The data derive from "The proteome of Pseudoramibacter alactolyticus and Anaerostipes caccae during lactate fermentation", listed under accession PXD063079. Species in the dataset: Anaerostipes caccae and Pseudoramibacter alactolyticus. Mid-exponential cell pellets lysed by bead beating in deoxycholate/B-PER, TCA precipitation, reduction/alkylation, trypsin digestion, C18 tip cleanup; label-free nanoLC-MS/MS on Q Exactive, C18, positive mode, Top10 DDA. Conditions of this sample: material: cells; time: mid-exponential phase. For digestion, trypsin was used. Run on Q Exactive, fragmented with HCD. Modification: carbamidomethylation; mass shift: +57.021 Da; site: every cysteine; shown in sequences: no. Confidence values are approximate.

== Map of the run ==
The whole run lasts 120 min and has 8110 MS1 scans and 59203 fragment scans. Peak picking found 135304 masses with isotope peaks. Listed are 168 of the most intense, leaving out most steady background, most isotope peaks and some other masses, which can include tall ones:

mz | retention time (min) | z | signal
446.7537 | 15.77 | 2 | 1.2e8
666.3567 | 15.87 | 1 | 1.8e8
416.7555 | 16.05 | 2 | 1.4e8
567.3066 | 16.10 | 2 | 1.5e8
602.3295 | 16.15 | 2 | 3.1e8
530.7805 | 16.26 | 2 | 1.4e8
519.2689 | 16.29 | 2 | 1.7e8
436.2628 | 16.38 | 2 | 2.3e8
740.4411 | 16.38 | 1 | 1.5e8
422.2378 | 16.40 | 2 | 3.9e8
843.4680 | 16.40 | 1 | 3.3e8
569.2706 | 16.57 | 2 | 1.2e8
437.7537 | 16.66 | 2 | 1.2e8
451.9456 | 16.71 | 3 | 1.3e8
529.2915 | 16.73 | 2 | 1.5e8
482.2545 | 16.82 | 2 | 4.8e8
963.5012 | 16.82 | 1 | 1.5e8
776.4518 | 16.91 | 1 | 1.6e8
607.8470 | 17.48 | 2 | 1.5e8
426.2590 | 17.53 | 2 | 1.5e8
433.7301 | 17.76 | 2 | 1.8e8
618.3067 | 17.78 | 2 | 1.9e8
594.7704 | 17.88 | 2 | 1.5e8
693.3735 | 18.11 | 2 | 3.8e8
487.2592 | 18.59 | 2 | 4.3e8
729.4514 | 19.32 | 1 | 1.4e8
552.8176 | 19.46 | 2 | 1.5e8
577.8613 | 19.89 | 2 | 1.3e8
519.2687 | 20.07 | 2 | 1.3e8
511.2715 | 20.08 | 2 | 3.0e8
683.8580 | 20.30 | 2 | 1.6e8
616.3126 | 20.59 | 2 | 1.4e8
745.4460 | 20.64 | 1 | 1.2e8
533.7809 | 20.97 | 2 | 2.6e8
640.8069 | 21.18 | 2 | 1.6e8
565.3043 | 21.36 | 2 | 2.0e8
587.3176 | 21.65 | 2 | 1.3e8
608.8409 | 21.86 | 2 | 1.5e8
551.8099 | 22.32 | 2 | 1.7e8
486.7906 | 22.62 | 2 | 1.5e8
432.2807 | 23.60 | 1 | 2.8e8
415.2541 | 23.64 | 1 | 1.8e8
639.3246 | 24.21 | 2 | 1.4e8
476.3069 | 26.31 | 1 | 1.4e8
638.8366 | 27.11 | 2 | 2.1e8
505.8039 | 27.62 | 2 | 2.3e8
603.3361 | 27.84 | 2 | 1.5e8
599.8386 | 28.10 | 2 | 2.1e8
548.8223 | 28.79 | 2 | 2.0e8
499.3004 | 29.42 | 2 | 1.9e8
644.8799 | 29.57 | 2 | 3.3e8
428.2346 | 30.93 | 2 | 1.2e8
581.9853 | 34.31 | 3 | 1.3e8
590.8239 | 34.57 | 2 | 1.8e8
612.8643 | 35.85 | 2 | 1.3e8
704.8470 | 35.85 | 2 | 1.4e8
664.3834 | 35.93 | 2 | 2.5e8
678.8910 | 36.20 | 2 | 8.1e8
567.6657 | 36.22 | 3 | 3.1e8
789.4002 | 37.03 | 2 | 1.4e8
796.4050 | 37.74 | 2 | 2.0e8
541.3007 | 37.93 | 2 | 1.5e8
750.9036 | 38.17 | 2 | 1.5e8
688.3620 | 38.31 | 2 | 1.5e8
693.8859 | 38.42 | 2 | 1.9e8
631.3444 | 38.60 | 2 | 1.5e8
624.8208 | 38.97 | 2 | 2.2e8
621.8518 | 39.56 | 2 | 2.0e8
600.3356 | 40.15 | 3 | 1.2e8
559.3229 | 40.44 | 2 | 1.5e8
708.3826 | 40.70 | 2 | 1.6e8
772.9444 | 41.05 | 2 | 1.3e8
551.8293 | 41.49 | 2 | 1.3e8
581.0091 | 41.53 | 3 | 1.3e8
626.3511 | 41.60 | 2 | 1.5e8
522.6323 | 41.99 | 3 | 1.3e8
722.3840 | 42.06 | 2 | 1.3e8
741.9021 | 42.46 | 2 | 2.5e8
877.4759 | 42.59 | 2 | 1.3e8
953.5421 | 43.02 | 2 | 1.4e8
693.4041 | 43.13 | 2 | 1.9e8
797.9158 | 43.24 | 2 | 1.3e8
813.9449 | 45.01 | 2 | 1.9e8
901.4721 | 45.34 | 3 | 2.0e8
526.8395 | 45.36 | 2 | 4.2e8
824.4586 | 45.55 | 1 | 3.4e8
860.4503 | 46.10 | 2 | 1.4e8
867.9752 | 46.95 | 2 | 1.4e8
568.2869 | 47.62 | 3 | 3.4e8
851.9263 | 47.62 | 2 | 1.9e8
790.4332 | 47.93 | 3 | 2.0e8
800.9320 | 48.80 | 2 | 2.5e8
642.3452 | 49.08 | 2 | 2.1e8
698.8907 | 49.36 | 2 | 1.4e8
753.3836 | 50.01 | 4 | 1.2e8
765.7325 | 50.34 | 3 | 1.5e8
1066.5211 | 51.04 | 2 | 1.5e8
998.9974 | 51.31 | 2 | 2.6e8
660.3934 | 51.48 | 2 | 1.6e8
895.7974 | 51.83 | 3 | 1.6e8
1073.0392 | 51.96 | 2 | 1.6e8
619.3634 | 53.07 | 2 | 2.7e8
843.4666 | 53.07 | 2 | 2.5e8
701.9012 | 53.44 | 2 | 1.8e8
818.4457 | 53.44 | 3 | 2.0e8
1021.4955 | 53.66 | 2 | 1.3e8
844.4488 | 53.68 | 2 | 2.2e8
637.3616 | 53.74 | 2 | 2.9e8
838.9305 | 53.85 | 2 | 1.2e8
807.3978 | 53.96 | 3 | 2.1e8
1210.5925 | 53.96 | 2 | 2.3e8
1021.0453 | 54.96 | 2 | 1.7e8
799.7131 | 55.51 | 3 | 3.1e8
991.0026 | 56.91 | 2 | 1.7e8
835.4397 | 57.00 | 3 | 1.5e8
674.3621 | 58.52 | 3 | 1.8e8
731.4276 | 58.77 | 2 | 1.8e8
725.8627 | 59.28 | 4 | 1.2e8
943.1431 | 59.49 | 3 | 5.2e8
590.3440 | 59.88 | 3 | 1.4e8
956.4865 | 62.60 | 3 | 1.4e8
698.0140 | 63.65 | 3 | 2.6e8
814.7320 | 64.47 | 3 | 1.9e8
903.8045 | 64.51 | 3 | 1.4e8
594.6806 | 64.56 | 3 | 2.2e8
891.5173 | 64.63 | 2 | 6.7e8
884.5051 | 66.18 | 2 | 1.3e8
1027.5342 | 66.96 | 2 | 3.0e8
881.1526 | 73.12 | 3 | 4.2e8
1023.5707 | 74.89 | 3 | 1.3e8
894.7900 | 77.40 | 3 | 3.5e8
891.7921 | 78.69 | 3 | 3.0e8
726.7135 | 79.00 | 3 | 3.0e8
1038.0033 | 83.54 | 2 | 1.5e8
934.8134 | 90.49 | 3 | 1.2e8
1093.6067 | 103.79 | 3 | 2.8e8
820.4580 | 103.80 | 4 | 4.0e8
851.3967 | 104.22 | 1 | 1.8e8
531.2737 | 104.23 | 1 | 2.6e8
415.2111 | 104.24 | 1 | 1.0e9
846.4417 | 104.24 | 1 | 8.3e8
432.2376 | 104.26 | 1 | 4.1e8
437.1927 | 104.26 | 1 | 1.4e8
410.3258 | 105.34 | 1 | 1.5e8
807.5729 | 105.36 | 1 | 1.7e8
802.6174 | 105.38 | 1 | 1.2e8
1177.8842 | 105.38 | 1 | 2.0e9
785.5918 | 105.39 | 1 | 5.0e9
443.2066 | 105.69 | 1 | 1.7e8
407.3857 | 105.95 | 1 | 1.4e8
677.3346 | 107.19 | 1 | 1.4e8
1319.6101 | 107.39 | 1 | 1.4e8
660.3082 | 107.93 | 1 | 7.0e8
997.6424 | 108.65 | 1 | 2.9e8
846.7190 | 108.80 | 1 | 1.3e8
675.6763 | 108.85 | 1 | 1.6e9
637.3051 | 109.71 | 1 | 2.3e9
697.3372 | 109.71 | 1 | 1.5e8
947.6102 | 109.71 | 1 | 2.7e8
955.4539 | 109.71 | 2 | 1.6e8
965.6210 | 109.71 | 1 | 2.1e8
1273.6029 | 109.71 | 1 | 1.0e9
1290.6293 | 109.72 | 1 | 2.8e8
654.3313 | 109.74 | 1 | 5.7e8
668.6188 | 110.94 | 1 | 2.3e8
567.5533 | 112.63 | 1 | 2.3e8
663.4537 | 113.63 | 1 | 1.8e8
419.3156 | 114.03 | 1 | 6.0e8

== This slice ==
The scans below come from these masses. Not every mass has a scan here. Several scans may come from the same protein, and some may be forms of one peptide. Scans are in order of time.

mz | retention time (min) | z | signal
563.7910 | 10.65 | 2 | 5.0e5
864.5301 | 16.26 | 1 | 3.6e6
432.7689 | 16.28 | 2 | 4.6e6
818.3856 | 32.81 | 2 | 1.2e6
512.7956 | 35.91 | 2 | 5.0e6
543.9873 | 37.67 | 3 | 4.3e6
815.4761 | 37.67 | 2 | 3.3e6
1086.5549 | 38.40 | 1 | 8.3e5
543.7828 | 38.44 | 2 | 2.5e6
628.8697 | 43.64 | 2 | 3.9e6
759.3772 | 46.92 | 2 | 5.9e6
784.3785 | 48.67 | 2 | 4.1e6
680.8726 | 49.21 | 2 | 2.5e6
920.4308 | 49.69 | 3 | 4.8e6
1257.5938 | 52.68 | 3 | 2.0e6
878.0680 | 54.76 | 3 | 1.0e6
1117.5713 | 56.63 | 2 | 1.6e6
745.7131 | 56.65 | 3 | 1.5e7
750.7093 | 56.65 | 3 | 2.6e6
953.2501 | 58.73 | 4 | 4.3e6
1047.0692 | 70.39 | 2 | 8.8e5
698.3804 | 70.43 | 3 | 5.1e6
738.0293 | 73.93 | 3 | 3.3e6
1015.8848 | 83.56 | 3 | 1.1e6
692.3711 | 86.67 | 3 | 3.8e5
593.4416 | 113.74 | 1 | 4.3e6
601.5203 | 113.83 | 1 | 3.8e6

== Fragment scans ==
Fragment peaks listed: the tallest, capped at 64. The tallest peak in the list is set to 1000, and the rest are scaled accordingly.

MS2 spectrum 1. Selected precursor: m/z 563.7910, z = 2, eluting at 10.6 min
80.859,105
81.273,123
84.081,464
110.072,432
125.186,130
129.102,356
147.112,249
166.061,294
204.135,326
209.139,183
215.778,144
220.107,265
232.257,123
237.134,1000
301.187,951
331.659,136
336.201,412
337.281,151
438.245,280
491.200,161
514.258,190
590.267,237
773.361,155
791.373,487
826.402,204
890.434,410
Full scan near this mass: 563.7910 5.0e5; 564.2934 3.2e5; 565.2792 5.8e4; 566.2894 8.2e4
Annotation:
imm(K-NH3): 84.081
imm(H): 110.072
y1-H2O: 129.102
y1: 147.112
y2: 204.135
a2: 209.139
b2: 237.134
y3: 301.187
b3: 336.201
y4: 438.245
internal HTDH: 491.200
y9++: 514.258
y7-H2O: 773.361
y7: 791.373
b7: 826.402
y8: 890.434
ID: VHVHTDHPGK - confident

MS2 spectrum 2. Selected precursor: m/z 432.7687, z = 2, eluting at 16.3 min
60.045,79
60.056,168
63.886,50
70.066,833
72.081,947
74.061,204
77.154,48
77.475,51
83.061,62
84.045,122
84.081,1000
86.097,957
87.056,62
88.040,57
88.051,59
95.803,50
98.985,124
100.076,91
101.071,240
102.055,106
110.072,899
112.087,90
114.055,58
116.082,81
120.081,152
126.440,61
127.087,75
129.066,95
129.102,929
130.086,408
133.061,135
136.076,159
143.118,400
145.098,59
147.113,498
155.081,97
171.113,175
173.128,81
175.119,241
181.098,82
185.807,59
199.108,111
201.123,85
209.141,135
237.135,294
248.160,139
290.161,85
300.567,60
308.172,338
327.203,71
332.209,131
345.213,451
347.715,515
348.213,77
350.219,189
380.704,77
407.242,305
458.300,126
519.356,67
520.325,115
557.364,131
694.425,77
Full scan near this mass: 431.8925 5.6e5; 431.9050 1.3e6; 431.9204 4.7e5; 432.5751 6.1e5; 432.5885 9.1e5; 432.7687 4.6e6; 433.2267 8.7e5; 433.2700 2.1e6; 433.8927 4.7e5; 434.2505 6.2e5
Annotation:
imm(P): 70.066
imm(V): 72.081
imm(T): 74.061
imm(K-NH3): 84.081
imm(L/I): 86.097
imm(H): 110.072
y1-H2O: 129.102
y1-NH3: 130.086
a2: 143.118
y1: 147.113
b2: 171.113
internal PT-H2O: 181.098
internal PT: 199.108
internal VH-CO: 209.141
internal VH: 237.135
y2: 248.160
b3-H2O: 290.161
b3: 308.172
y3-H2O: 327.203
y3: 345.213
y6++: 347.715
internal HVI: 350.219
b4: 407.242
y4: 458.300
b5: 520.325
y5: 557.364
y6: 694.425
ID: AVHVIPTK - confident

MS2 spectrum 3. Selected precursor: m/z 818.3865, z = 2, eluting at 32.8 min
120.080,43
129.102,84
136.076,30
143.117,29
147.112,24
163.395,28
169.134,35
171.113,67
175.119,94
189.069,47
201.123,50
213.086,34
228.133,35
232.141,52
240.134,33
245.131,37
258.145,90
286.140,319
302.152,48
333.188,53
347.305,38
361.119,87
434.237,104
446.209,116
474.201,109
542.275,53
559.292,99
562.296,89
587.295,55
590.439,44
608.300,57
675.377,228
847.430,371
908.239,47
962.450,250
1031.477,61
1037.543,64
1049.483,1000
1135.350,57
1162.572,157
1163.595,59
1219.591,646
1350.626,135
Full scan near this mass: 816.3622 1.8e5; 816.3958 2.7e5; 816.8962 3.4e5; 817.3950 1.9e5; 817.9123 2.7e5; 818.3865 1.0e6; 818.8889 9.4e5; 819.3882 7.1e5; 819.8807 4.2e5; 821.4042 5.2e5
Annotation:
internal GI-CO: 143.117
internal GI: 171.113
y1: 175.119
internal MG: 189.069
internal IS: 201.123
y2: 232.141
internal IM: 245.131
a3: 258.145
b3: 286.140
internal IMG: 302.152
y3: 333.188
y4: 434.237
a5: 446.209
b5: 474.201
a6: 559.292
y5: 562.296
b6: 587.295
y6: 675.377
y8: 847.430
y9: 962.450
y10-H2O: 1031.477
y10: 1049.483
y11: 1162.572
y12: 1219.591
y13: 1350.626
ID: GDIMGISDGDIQTTGR - confident

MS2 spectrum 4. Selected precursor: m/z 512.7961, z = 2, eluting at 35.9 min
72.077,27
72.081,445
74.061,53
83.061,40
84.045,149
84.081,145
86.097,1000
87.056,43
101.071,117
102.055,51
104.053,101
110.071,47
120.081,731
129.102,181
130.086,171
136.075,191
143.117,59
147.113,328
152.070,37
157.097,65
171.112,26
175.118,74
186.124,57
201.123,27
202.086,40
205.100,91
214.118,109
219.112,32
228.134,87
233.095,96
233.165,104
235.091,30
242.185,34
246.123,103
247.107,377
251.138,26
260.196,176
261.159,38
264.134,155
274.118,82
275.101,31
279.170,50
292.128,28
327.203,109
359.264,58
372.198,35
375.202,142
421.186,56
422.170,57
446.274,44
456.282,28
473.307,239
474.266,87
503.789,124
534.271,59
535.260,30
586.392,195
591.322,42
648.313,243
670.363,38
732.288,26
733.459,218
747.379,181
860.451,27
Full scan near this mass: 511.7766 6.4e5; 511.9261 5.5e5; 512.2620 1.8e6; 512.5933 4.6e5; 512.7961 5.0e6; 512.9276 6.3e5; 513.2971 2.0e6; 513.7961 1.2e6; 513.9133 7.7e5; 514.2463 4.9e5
Annotation:
imm(V): 72.081
imm(Q-NH3): 84.045
imm(K-NH3): 84.081
imm(L/I): 86.097
imm(N): 87.056
a1: 101.071
imm(F): 120.081
y1-H2O: 129.102
y1-NH3: 130.086
imm(Y): 136.075
y1: 147.113
internal NV-CO: 186.124
internal NV: 214.118
internal IN: 228.134
internal FI-CO: 233.165
y2-H2O: 242.185
y2: 260.196
internal FI: 261.159
a2: 264.134
b2-H2O: 274.118
b2-NH3: 275.101
b2: 292.128
internal INV: 327.203
y3: 359.264
internal FIN: 375.202
b3-H2O: 421.186
b3-NH3: 422.170
y4-NH3: 456.282
y4: 473.307
prec-H2O++: 503.789
b4-H2O: 534.271
y5: 586.392
b5-H2O: 648.313
y6: 733.459
b6-H2O: 747.379
ID: QYFINVIK - confident

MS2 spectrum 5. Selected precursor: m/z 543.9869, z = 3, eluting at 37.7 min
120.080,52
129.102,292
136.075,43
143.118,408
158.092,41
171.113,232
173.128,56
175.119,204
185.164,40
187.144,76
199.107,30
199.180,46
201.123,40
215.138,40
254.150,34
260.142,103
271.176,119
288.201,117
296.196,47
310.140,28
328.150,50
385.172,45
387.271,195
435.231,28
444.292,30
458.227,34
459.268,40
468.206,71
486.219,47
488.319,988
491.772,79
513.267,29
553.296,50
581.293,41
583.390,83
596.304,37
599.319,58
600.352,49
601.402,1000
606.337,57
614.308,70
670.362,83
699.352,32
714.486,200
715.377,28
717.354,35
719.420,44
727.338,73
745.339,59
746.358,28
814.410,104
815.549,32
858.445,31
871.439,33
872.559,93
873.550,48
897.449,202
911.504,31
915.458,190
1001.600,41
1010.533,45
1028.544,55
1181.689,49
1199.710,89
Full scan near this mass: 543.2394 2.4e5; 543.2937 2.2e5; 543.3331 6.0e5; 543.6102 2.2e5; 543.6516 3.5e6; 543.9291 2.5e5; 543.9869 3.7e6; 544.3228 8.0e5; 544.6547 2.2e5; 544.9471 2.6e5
Annotation:
a2: 143.118
y1-NH3: 158.092
b2: 171.113
internal TV-CO: 173.128
y1: 175.119
internal TI-CO: 187.144
internal PT: 199.107
internal TV: 201.123
internal TI: 215.138
internal MK: 260.142
y2-NH3: 271.176
y2: 288.201
internal PTE-H2O: 310.140
internal PTE: 328.150
internal PTEG: 385.172
y3: 387.271
internal PTEGT: 486.219
y4: 488.319
y5-H2O: 583.390
y11++: 600.352
y5: 601.402
y6: 714.486
b8: 814.410
y8: 872.559
b9-H2O: 897.449
b9: 915.458
y9: 1001.600
b10-H2O: 1010.533
b10: 1028.544
y11-H2O: 1181.689
ID: AVMKPTEGTILTVIR via the M+1 peak - confident

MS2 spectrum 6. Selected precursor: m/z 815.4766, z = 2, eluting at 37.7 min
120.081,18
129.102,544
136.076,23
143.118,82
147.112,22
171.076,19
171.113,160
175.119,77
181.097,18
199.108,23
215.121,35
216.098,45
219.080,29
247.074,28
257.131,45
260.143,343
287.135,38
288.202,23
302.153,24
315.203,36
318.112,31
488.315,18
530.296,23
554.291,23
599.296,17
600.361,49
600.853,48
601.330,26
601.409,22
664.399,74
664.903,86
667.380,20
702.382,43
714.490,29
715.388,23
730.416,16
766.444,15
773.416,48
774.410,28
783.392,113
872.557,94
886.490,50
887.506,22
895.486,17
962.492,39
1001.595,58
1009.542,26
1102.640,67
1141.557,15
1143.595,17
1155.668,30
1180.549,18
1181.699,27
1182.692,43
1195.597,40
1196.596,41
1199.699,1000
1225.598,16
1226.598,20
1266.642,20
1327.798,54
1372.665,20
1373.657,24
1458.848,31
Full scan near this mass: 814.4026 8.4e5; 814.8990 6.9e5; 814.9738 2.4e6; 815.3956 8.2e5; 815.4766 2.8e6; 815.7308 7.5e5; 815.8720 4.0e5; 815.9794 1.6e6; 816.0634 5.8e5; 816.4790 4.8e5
Annotation:
a2: 143.118
b2: 171.113
y1: 175.119
internal PT-H2O: 181.097
internal PT: 199.108
internal MK: 260.143
y2: 288.202
b3: 302.153
y4: 488.315
y11++: 600.361
y5: 601.409
y12++: 664.399
y12++ isotope: 664.903
y6: 714.490
y8: 872.557
y9: 1001.595
y10: 1102.640
y11-H2O: 1181.699
y11-NH3: 1182.692
y11: 1199.699
y12: 1327.798
y13: 1458.848
ID: AVMKPTEGTILTVIR via the M+1 peak - confident

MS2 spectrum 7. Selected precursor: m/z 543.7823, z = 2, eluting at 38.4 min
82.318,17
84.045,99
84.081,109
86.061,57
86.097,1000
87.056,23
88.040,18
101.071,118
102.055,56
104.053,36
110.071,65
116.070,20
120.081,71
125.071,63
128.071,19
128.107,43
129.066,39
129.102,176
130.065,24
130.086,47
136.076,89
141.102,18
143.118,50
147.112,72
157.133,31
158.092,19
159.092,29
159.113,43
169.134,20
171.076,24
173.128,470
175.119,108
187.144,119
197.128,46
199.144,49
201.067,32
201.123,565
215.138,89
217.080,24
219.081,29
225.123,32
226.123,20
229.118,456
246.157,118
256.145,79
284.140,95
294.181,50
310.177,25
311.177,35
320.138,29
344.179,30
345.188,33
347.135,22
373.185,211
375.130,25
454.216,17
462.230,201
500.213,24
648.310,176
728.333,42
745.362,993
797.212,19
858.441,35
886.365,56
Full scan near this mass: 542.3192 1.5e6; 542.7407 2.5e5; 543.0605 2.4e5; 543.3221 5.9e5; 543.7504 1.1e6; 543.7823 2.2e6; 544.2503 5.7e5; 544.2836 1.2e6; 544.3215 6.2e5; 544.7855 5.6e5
Annotation:
imm(E-H2O): 84.045
imm(L/I): 86.097
a1: 88.040
imm(E): 102.055
y1-NH3: 158.092
imm(W): 159.092
y1: 175.119
a2: 201.123
internal SE: 217.080
b2: 229.118
y2: 246.157
internal PW-CO: 256.145
internal PW: 284.140
y6++: 373.185
y4: 462.230
internal PWSE: 500.213
y5: 648.310
y6-NH3: 728.333
y6: 745.362
y7: 858.441
ID: DLIPWSEAR - fairly confident

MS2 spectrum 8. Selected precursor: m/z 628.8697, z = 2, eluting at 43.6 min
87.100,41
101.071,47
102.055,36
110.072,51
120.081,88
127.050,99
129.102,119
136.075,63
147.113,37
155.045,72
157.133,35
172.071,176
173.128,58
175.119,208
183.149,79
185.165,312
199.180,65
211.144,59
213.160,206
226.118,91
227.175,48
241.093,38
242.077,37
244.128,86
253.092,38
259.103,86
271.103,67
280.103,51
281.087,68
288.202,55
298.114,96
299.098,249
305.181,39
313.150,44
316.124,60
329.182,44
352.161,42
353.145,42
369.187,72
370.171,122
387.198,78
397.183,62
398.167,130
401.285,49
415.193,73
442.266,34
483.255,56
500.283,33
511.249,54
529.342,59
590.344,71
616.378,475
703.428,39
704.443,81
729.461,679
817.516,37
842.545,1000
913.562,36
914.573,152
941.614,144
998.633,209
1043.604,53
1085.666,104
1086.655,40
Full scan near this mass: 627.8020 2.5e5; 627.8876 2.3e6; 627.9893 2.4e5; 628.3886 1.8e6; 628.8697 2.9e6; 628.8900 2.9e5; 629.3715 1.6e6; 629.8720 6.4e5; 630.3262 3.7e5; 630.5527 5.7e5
Annotation:
imm(Q): 101.071
b2-NH3: 155.045
b2: 172.071
y1: 175.119
internal VI-CO: 185.165
internal IL-CO: 199.180
internal VI: 213.160
internal SGV-H2O: 226.118
internal IL: 227.175
b3-H2O: 241.093
b3-NH3: 242.077
internal SGV: 244.128
b3: 259.103
y2: 288.202
b4-H2O: 298.114
b4-NH3: 299.098
b4: 316.124
internal LSQ: 329.182
a5: 387.198
b5-H2O: 397.183
b5-NH3: 398.167
y3: 401.285
b5: 415.193
internal ILSQ: 442.266
b6-NH3: 511.249
y4: 529.342
y5: 616.378
y6: 729.461
y7: 842.545
y8: 941.614
y9: 998.633
y10: 1085.666
ID: GNSGVILSQILR - confident

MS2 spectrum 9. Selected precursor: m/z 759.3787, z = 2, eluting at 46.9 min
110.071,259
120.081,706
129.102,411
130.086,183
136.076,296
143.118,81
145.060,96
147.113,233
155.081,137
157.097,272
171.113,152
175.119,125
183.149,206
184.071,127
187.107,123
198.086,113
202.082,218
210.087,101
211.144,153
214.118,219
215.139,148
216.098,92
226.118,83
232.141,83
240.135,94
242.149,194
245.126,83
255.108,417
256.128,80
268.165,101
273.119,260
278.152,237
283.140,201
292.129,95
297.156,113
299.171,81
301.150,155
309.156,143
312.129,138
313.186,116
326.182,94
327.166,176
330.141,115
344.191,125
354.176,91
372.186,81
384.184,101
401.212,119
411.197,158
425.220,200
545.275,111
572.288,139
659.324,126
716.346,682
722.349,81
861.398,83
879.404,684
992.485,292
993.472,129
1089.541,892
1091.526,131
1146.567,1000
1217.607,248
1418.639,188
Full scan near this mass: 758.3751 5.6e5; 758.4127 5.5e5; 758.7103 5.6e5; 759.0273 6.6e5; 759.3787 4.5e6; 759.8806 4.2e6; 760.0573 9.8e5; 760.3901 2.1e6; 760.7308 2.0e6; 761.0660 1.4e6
Annotation:
imm(F): 120.081
a2: 129.102
y1-NH3: 130.086
imm(Y): 136.076
internal GS: 145.060
y1: 147.113
internal GP: 155.081
b2: 157.097
internal PL-CO: 183.149
internal GGS-H2O: 184.071
internal GSA-H2O: 198.086
internal GGS: 202.082
internal PL: 211.144
b3: 214.118
internal GSA: 216.098
internal AGP: 226.118
internal GPL: 268.165
internal GGSA: 273.119
y2: 278.152
b4-H2O: 283.140
internal GSF: 292.129
b4: 301.150
a5: 344.191
b5-H2O: 354.176
b5: 372.186
b6-H2O: 411.197
y3: 425.220
y9++: 545.275
y4: 572.288
y5: 659.324
y6: 716.346
y7-H2O: 861.398
y7: 879.404
y8: 992.485
y9: 1089.541
y10: 1146.567
y11: 1217.607
ID: VGGSAGPLYGSFFMK - confident

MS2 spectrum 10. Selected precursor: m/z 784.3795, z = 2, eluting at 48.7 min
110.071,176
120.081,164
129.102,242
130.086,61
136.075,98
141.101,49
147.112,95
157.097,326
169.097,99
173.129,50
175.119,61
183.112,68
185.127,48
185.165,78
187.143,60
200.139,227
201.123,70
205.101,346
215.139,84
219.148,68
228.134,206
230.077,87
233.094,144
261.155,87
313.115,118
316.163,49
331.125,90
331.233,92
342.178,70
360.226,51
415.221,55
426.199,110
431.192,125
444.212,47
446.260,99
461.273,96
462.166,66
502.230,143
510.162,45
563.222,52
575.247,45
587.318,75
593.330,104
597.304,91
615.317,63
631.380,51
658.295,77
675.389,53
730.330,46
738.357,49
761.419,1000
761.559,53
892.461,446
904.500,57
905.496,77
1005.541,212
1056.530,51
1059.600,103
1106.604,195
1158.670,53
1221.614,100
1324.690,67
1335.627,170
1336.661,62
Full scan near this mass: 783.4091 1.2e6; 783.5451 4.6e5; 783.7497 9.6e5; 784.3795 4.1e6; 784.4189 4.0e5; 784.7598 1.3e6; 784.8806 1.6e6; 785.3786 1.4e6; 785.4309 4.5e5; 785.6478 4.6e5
Annotation:
imm(F): 120.081
y1-H2O: 129.102
y1-NH3: 130.086
internal PA-CO: 141.101
y1: 147.112
internal PA: 169.097
internal AL: 185.127
internal TL-CO: 187.143
a2: 205.101
internal TL: 215.139
internal ND: 230.077
b2: 233.094
internal NDT-H2O: 313.115
internal PAF: 316.163
internal NDT: 331.125
y3: 331.233
internal PAFD: 431.192
internal NDTL: 444.212
y4: 446.260
b4: 462.166
internal PAFDA: 502.230
y5: 593.330
internal PAFDAL: 615.317
b6-H2O: 658.295
y7: 761.419
y8: 892.461
y9: 1005.541
y10: 1106.604
y11: 1221.614
ID: TMNDTLMPAFDALK - confident

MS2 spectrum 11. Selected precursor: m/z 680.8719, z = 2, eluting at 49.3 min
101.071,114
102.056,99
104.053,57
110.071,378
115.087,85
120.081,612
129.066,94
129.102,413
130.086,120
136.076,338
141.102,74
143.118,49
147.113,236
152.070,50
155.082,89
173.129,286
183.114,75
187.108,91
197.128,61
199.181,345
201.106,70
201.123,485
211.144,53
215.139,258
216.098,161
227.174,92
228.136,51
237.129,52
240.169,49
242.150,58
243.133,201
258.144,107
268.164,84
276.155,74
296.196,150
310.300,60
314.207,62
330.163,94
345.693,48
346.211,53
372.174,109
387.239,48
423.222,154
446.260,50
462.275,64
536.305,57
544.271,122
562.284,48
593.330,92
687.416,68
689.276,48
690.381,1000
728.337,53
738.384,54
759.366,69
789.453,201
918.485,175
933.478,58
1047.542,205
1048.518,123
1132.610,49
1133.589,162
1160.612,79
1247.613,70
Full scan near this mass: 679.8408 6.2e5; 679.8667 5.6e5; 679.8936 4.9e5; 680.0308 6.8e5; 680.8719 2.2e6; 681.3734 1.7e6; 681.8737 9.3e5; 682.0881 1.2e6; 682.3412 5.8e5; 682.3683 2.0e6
Annotation:
imm(E): 102.056
imm(F): 120.081
y1-H2O: 129.102
y1-NH3: 130.086
y1: 147.113
internal PG: 155.082
a2: 173.129
b2-H2O: 183.114
internal VP: 197.128
b2: 201.123
internal LE-CO: 215.139
internal LE: 243.133
y2-H2O: 258.144
internal PGI: 268.164
y2: 276.155
b3-H2O: 296.196
b3: 314.207
internal SLE: 330.163
y6++: 345.693
internal LEE: 372.174
y3: 423.222
y4: 536.305
y5: 593.330
y6: 690.381
y7: 789.453
y8: 918.485
y9: 1047.542
y10: 1160.612
ID: LSLEEVPGIFEK - confident

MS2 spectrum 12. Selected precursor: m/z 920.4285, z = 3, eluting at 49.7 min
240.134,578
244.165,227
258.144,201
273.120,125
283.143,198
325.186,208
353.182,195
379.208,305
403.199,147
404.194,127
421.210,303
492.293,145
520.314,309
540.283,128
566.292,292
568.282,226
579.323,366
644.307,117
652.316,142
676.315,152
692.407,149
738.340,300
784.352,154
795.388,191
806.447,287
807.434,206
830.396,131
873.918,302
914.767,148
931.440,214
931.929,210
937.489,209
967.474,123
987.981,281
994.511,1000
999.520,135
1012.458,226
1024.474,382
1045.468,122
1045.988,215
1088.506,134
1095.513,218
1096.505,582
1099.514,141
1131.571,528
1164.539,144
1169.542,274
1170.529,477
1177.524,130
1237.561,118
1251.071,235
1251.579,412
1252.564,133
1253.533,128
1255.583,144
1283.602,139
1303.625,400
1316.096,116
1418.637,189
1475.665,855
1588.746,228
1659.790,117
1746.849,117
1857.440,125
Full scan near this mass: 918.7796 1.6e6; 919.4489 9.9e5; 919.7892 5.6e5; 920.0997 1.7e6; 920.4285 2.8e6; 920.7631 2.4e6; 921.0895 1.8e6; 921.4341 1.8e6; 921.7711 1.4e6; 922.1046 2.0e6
Annotation:
b2-H2O: 240.134
b2: 258.144
y3: 379.208
b3-H2O: 403.199
b3: 421.210
y4: 492.293
a4: 540.283
y10++: 566.292
b4: 568.282
y5: 579.323
y12++: 652.316
y6: 692.407
y14++: 738.340
b6: 784.352
y7: 806.447
y16++: 830.396
y17++: 873.918
y18++: 931.440
y8: 937.489
y19++: 987.981
y9: 994.511
b8: 1012.458
y20++: 1045.468
b9: 1099.514
y10: 1131.571
y22++: 1169.542
b10: 1170.529
y23++: 1251.071
y23++ isotope: 1251.579
b11: 1283.602
y12: 1303.625
y13: 1418.637
y14: 1475.665
y15: 1588.746
y16: 1659.790
y17: 1746.849
ID: KEYFTDLDSAIGDGDHGMNLSIGFR via the M+1 peak - confident

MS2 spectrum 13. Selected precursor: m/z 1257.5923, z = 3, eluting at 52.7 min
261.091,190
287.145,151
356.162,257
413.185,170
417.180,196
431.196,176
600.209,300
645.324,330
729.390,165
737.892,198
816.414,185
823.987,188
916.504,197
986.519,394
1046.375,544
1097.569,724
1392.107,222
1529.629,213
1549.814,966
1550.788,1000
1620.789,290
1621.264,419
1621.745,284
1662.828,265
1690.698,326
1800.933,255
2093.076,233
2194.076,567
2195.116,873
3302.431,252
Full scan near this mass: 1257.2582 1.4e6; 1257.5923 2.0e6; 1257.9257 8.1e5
Annotation:
b2: 261.091
b3-H2O: 356.162
b4-H2O: 413.185
b4: 431.196
y7: 729.390
y8: 816.414
y10: 986.519
y21++: 1097.569
b25++: 1392.107
y15: 1549.814
ID: EMLGVPDEEETETDPPAEHLPYGFVAVSPGEGLTR via the M+2 peak - tentative

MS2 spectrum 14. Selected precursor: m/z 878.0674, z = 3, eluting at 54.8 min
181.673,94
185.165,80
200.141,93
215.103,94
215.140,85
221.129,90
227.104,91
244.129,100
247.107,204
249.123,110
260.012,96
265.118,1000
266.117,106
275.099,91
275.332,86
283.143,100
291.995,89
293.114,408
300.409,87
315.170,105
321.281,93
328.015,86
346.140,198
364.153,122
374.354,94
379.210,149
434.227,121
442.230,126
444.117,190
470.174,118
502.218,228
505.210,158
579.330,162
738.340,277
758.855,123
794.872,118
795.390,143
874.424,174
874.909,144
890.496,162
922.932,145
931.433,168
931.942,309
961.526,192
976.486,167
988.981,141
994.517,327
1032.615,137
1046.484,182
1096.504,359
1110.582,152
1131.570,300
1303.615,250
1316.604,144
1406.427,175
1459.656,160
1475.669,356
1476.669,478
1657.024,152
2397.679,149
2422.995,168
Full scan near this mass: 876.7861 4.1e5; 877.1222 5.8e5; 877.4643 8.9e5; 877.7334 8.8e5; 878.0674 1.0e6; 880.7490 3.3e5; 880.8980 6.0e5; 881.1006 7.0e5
Annotation:
a2: 265.118
b2-H2O: 275.099
b2: 293.114
internal NLS: 315.170
internal FTD-H2O: 346.140
internal FTD: 364.153
y3: 379.210
y5: 579.330
y14++: 738.340
y15++: 794.872
y18-NH3++: 922.932
y18++: 931.433
y18++ isotope: 931.942
y9: 994.517
y10: 1131.570
y12: 1303.615
y14: 1475.669
y14 isotope: 1476.669
ID: EYFTDLDSAIGDGDHGMNLSIGFR via the M+2 peak - fairly confident

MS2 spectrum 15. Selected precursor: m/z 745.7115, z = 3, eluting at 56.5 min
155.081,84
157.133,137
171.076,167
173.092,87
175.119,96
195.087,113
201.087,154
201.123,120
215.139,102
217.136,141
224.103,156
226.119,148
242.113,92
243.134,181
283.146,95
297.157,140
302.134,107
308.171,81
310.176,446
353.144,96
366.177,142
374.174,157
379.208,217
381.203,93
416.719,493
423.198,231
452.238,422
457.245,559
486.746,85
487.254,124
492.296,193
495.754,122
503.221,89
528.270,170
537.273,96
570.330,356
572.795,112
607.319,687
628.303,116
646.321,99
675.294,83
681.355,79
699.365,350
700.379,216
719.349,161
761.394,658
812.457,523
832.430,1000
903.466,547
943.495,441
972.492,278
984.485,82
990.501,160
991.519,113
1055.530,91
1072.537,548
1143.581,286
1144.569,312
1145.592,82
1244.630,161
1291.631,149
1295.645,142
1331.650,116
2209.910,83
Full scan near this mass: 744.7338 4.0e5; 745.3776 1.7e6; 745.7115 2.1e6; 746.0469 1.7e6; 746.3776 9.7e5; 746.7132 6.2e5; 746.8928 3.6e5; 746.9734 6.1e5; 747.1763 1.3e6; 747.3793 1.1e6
Annotation:
internal PG: 155.081
a2: 157.133
internal TA: 173.092
internal GH: 195.087
internal AE: 201.087
internal LE-CO: 215.139
internal PGA: 226.119
internal LE: 243.134
internal PGAA: 297.157
internal TAE: 302.134
internal IGH: 308.171
y2: 310.176
internal HLD: 366.177
internal EML: 374.174
b4: 379.208
b8++: 381.203
b9++: 416.719
internal GHLD: 423.198
b10++: 452.238
y3: 457.245
b11-H2O++: 486.746
b5: 492.296
b11++: 495.754
internal EMLE: 503.221
b12-H2O++: 537.273
y4: 570.330
b13-H2O++: 572.795
b6: 607.319
b14++: 646.321
y5-H2O: 681.355
y5: 699.365
b8: 761.394
y6: 812.457
b9: 832.430
b10: 903.466
y7: 943.495
b11-H2O: 972.492
b11: 990.501
y8: 1072.537
y9: 1143.581
b13-H2O: 1144.569
y10: 1244.630
b14: 1291.631
y11: 1331.650
ID: AIGHLDPGAASTAEMLEIFYK via the M+1 peak - confident

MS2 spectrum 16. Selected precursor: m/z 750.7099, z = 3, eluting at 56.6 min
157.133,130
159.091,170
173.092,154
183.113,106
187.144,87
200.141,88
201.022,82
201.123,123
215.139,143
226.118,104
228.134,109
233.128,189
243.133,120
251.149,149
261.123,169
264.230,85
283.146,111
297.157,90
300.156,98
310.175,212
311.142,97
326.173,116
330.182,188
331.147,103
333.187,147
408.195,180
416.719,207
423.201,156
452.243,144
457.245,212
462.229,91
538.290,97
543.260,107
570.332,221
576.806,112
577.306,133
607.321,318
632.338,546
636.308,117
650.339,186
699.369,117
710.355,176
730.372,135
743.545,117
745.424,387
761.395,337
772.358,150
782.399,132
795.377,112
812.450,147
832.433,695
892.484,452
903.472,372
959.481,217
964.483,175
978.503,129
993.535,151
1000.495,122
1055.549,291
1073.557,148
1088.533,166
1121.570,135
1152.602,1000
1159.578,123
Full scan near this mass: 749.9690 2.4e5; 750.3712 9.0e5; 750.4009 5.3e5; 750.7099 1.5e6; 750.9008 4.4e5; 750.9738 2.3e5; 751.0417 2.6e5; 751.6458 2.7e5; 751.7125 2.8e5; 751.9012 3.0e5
Annotation:
a2: 157.133
internal PGA: 226.118
internal PGAA: 297.157
y2: 310.175
internal LDP: 326.173
b9++: 416.719
internal GHLD: 423.201
b10++: 452.243
y3: 457.245
y4: 570.332
b6: 607.321
y5: 699.369
b8: 761.395
y6: 812.450
b9: 832.433
b10: 903.472
y7: 959.481
b12-H2O: 1073.557
y8: 1088.533
y9: 1159.578
ID: AIGHLDPGAASTAEM(ox)LEIFYK - confident

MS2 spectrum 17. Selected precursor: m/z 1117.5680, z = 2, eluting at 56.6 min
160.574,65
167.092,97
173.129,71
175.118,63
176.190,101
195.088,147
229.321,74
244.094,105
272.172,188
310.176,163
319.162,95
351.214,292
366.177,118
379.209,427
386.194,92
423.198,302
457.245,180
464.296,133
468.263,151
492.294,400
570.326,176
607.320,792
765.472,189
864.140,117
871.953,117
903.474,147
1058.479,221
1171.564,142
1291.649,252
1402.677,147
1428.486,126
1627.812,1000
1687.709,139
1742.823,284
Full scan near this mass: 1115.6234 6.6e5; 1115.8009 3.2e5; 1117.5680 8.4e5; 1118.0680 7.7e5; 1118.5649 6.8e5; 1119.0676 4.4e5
Against scan 16, this peptide measures about 15.99 Da lighter. Shared peaks include that scan's b6, b10, y2, y3 and y4.
Annotation:
internal GH-CO: 167.092
internal GH: 195.088
y2: 310.176
a4: 351.214
internal HLD: 366.177
b4: 379.209
internal GHLD: 423.198
y3: 457.245
a5: 464.296
b5: 492.294
y4: 570.326
b6: 607.320
b10: 903.474
b14: 1291.649
y12: 1402.677
y15: 1627.812
y16: 1742.823
ID: AIGHLDPGAASTAEMLEIFYK - fairly confident

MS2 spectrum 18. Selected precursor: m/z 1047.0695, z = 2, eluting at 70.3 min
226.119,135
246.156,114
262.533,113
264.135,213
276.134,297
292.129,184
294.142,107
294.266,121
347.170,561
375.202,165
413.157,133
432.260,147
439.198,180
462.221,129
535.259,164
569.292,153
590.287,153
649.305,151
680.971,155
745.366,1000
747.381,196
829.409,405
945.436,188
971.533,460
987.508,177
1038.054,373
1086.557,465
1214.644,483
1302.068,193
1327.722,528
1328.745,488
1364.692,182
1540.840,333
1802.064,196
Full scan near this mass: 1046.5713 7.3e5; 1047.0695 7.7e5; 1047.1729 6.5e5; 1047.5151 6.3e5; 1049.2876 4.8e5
Annotation:
y2: 246.156
a2: 264.135
b2: 292.129
y3: 375.202
b3: 439.198
b4-NH3: 535.259
b5-NH3: 649.305
y6: 745.366
b6-H2O: 747.381
y8: 971.533
prec-NH3++: 1038.054
y9: 1086.557
y10: 1214.644
y11: 1327.722
y13: 1540.840
ID: QYFINVIKDLIPWSEAR via the M+1 peak - confident

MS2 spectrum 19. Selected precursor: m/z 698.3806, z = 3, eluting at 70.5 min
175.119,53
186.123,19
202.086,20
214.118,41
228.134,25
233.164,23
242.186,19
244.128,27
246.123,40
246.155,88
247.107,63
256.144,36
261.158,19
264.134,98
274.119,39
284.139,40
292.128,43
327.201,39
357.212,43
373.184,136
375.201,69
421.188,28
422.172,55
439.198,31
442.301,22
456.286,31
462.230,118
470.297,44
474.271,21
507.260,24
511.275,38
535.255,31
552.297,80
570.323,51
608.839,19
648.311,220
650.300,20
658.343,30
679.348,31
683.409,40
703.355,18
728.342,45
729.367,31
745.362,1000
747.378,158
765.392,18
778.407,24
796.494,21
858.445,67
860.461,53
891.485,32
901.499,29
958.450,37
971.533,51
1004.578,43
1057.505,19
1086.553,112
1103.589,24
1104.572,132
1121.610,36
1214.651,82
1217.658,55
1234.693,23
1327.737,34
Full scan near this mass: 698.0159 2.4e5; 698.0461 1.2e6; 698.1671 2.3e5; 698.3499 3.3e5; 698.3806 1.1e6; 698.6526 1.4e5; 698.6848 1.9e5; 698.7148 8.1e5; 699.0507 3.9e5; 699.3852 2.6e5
Annotation:
y1: 175.119
internal NV-CO: 186.123
internal NV: 214.118
internal IN: 228.134
internal FI-CO: 233.164
internal IK: 242.186
internal KD: 244.128
y2: 246.155
internal PW-CO: 256.144
internal FI: 261.158
a2: 264.134
b2-H2O: 274.119
internal PW: 284.139
b2: 292.128
internal INV: 327.201
internal IKD: 357.212
y6++: 373.184
y3: 375.201
b3-H2O: 421.188
b3-NH3: 422.172
b3: 439.198
y4: 462.230
internal IKDL: 470.297
internal FINV: 474.271
b4-NH3: 535.255
b9-H2O++: 552.297
b10-H2O++: 608.839
y5: 648.311
y6-NH3: 728.342
y6: 745.362
b6-H2O: 747.378
b6: 765.392
y7: 858.445
b7-H2O: 860.461
y8: 971.533
y9: 1086.553
b9-H2O: 1103.589
b9-NH3: 1104.572
b9: 1121.610
y10: 1214.651
b10-NH3: 1217.658
b10: 1234.693
y11: 1327.737
ID: QYFINVIKDLIPWSEAR via the M+1 peak - confident

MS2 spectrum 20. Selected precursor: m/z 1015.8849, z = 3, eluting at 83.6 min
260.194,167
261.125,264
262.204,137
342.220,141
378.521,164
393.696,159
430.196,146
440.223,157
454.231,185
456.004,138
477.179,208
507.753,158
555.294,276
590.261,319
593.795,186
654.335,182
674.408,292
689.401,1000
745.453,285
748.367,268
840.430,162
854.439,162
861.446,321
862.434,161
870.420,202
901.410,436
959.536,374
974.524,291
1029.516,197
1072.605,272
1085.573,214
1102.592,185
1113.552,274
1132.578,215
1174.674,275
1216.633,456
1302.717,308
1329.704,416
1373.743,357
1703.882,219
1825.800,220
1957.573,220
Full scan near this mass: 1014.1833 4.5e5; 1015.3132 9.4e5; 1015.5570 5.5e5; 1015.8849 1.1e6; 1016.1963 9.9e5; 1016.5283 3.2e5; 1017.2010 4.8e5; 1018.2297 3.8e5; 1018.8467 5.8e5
Annotation: nothing assigned
ID: unknown

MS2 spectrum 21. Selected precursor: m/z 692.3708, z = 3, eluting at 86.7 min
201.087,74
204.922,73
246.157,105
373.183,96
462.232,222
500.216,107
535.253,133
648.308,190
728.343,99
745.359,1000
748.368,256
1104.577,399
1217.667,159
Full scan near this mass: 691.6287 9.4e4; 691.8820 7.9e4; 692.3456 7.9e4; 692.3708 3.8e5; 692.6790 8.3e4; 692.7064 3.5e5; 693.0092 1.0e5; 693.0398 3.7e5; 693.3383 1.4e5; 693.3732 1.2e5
Compared with scan 7, this peptide measures about 988.54 Da heavier. Recurring here: scan 7's y2, y4, y5, y6 and y6++. Shifted by that mass: scan 7's b2 to 1217.667 (b10 here).
Annotation:
internal EA: 201.087
y2: 246.157
y6++: 373.183
y4: 462.232
internal PWSE: 500.216
b4: 535.253
y5: 648.308
y6-NH3: 728.343
y6: 745.359
b6: 748.368
b9: 1104.577
b10: 1217.667
ID: (pyro)-QYFINVIKDLIPWSEAR - confident

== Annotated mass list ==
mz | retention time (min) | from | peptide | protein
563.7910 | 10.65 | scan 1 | VHVHTDHPGK | DAK2 domain fusion protein YloV (E6MJ99)
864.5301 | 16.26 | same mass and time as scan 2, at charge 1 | AVHVIPTK | DAK2 domain fusion protein YloV (E6MJ99)
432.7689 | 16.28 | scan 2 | AVHVIPTK | DAK2 domain fusion protein YloV (E6MJ99)
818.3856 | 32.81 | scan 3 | GDIMGISDGDIQTTGR | DAK2 domain fusion protein YloV (E6MJ99)
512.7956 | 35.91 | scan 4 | QYFINVIK | dhaL
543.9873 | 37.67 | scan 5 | AVMKPTEGTILTVIR via the M+1 peak | DAK2 domain fusion protein YloV (E6MJ99)
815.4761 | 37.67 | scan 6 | AVMKPTEGTILTVIR via the M+1 peak | DAK2 domain fusion protein YloV (E6MJ99)
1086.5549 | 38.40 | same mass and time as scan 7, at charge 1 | DLIPWSEAR | dhaL
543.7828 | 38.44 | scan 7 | DLIPWSEAR | dhaL
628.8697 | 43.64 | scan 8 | GNSGVILSQILR | DAK2 domain fusion protein YloV (E6MJ99)
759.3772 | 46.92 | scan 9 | VGGSAGPLYGSFFMK | dhaL
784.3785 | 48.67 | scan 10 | TMNDTLMPAFDALK | dhaL
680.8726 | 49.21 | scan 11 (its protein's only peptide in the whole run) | LSLEEVPGIFEK | GroES-like protein (E6MIH1) (rests on one peptide)
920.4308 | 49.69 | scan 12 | KEYFTDLDSAIGDGDHGMNLSIGFR via the M+1 peak | dhaL
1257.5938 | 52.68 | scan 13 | EMLGVPDEEETETDPPAEHLPYGFVAVSPGEGLTR via the M+2 peak (uncertain) | DAK2 domain fusion protein YloV (E6MJ99), if the peptide is right
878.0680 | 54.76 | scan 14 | EYFTDLDSAIGDGDHGMNLSIGFR via the M+2 peak | dhaL
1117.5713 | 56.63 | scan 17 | AIGHLDPGAASTAEMLEIFYK | dhaL
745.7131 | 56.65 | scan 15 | AIGHLDPGAASTAEMLEIFYK via the M+1 peak | dhaL
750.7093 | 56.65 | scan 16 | AIGHLDPGAASTAEM(ox)LEIFYK | dhaL
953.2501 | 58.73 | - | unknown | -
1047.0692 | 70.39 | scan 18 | QYFINVIKDLIPWSEAR via the M+1 peak | dhaL
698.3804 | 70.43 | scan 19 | QYFINVIKDLIPWSEAR via the M+1 peak | dhaL
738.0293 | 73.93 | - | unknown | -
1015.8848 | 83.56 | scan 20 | unknown | -
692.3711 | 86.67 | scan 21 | (pyro)-QYFINVIKDLIPWSEAR | dhaL
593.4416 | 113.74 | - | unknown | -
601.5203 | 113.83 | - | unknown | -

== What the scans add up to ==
- Scans 1, 2, 3, 5, 6 and 8: 5 peptides of DAK2 domain fusion protein YloV (HMP0721_2084, E6MJ99). These scans cover residues 82-93, 124-138, 276-285, 399-406 and 460-475 of its 542 residues. Scan 13 may belong here too.
- Scans 4, 7, 9, 10, 12, 14, 15, 16, 17, 18, 19 and 21: 8 peptides of phosphoenolpyruvate--glycerone phosphotransferase (dhaL, E6MG44). These scans cover residues 8-49, 78-92, 134-147 and 191-211 of its 216 residues.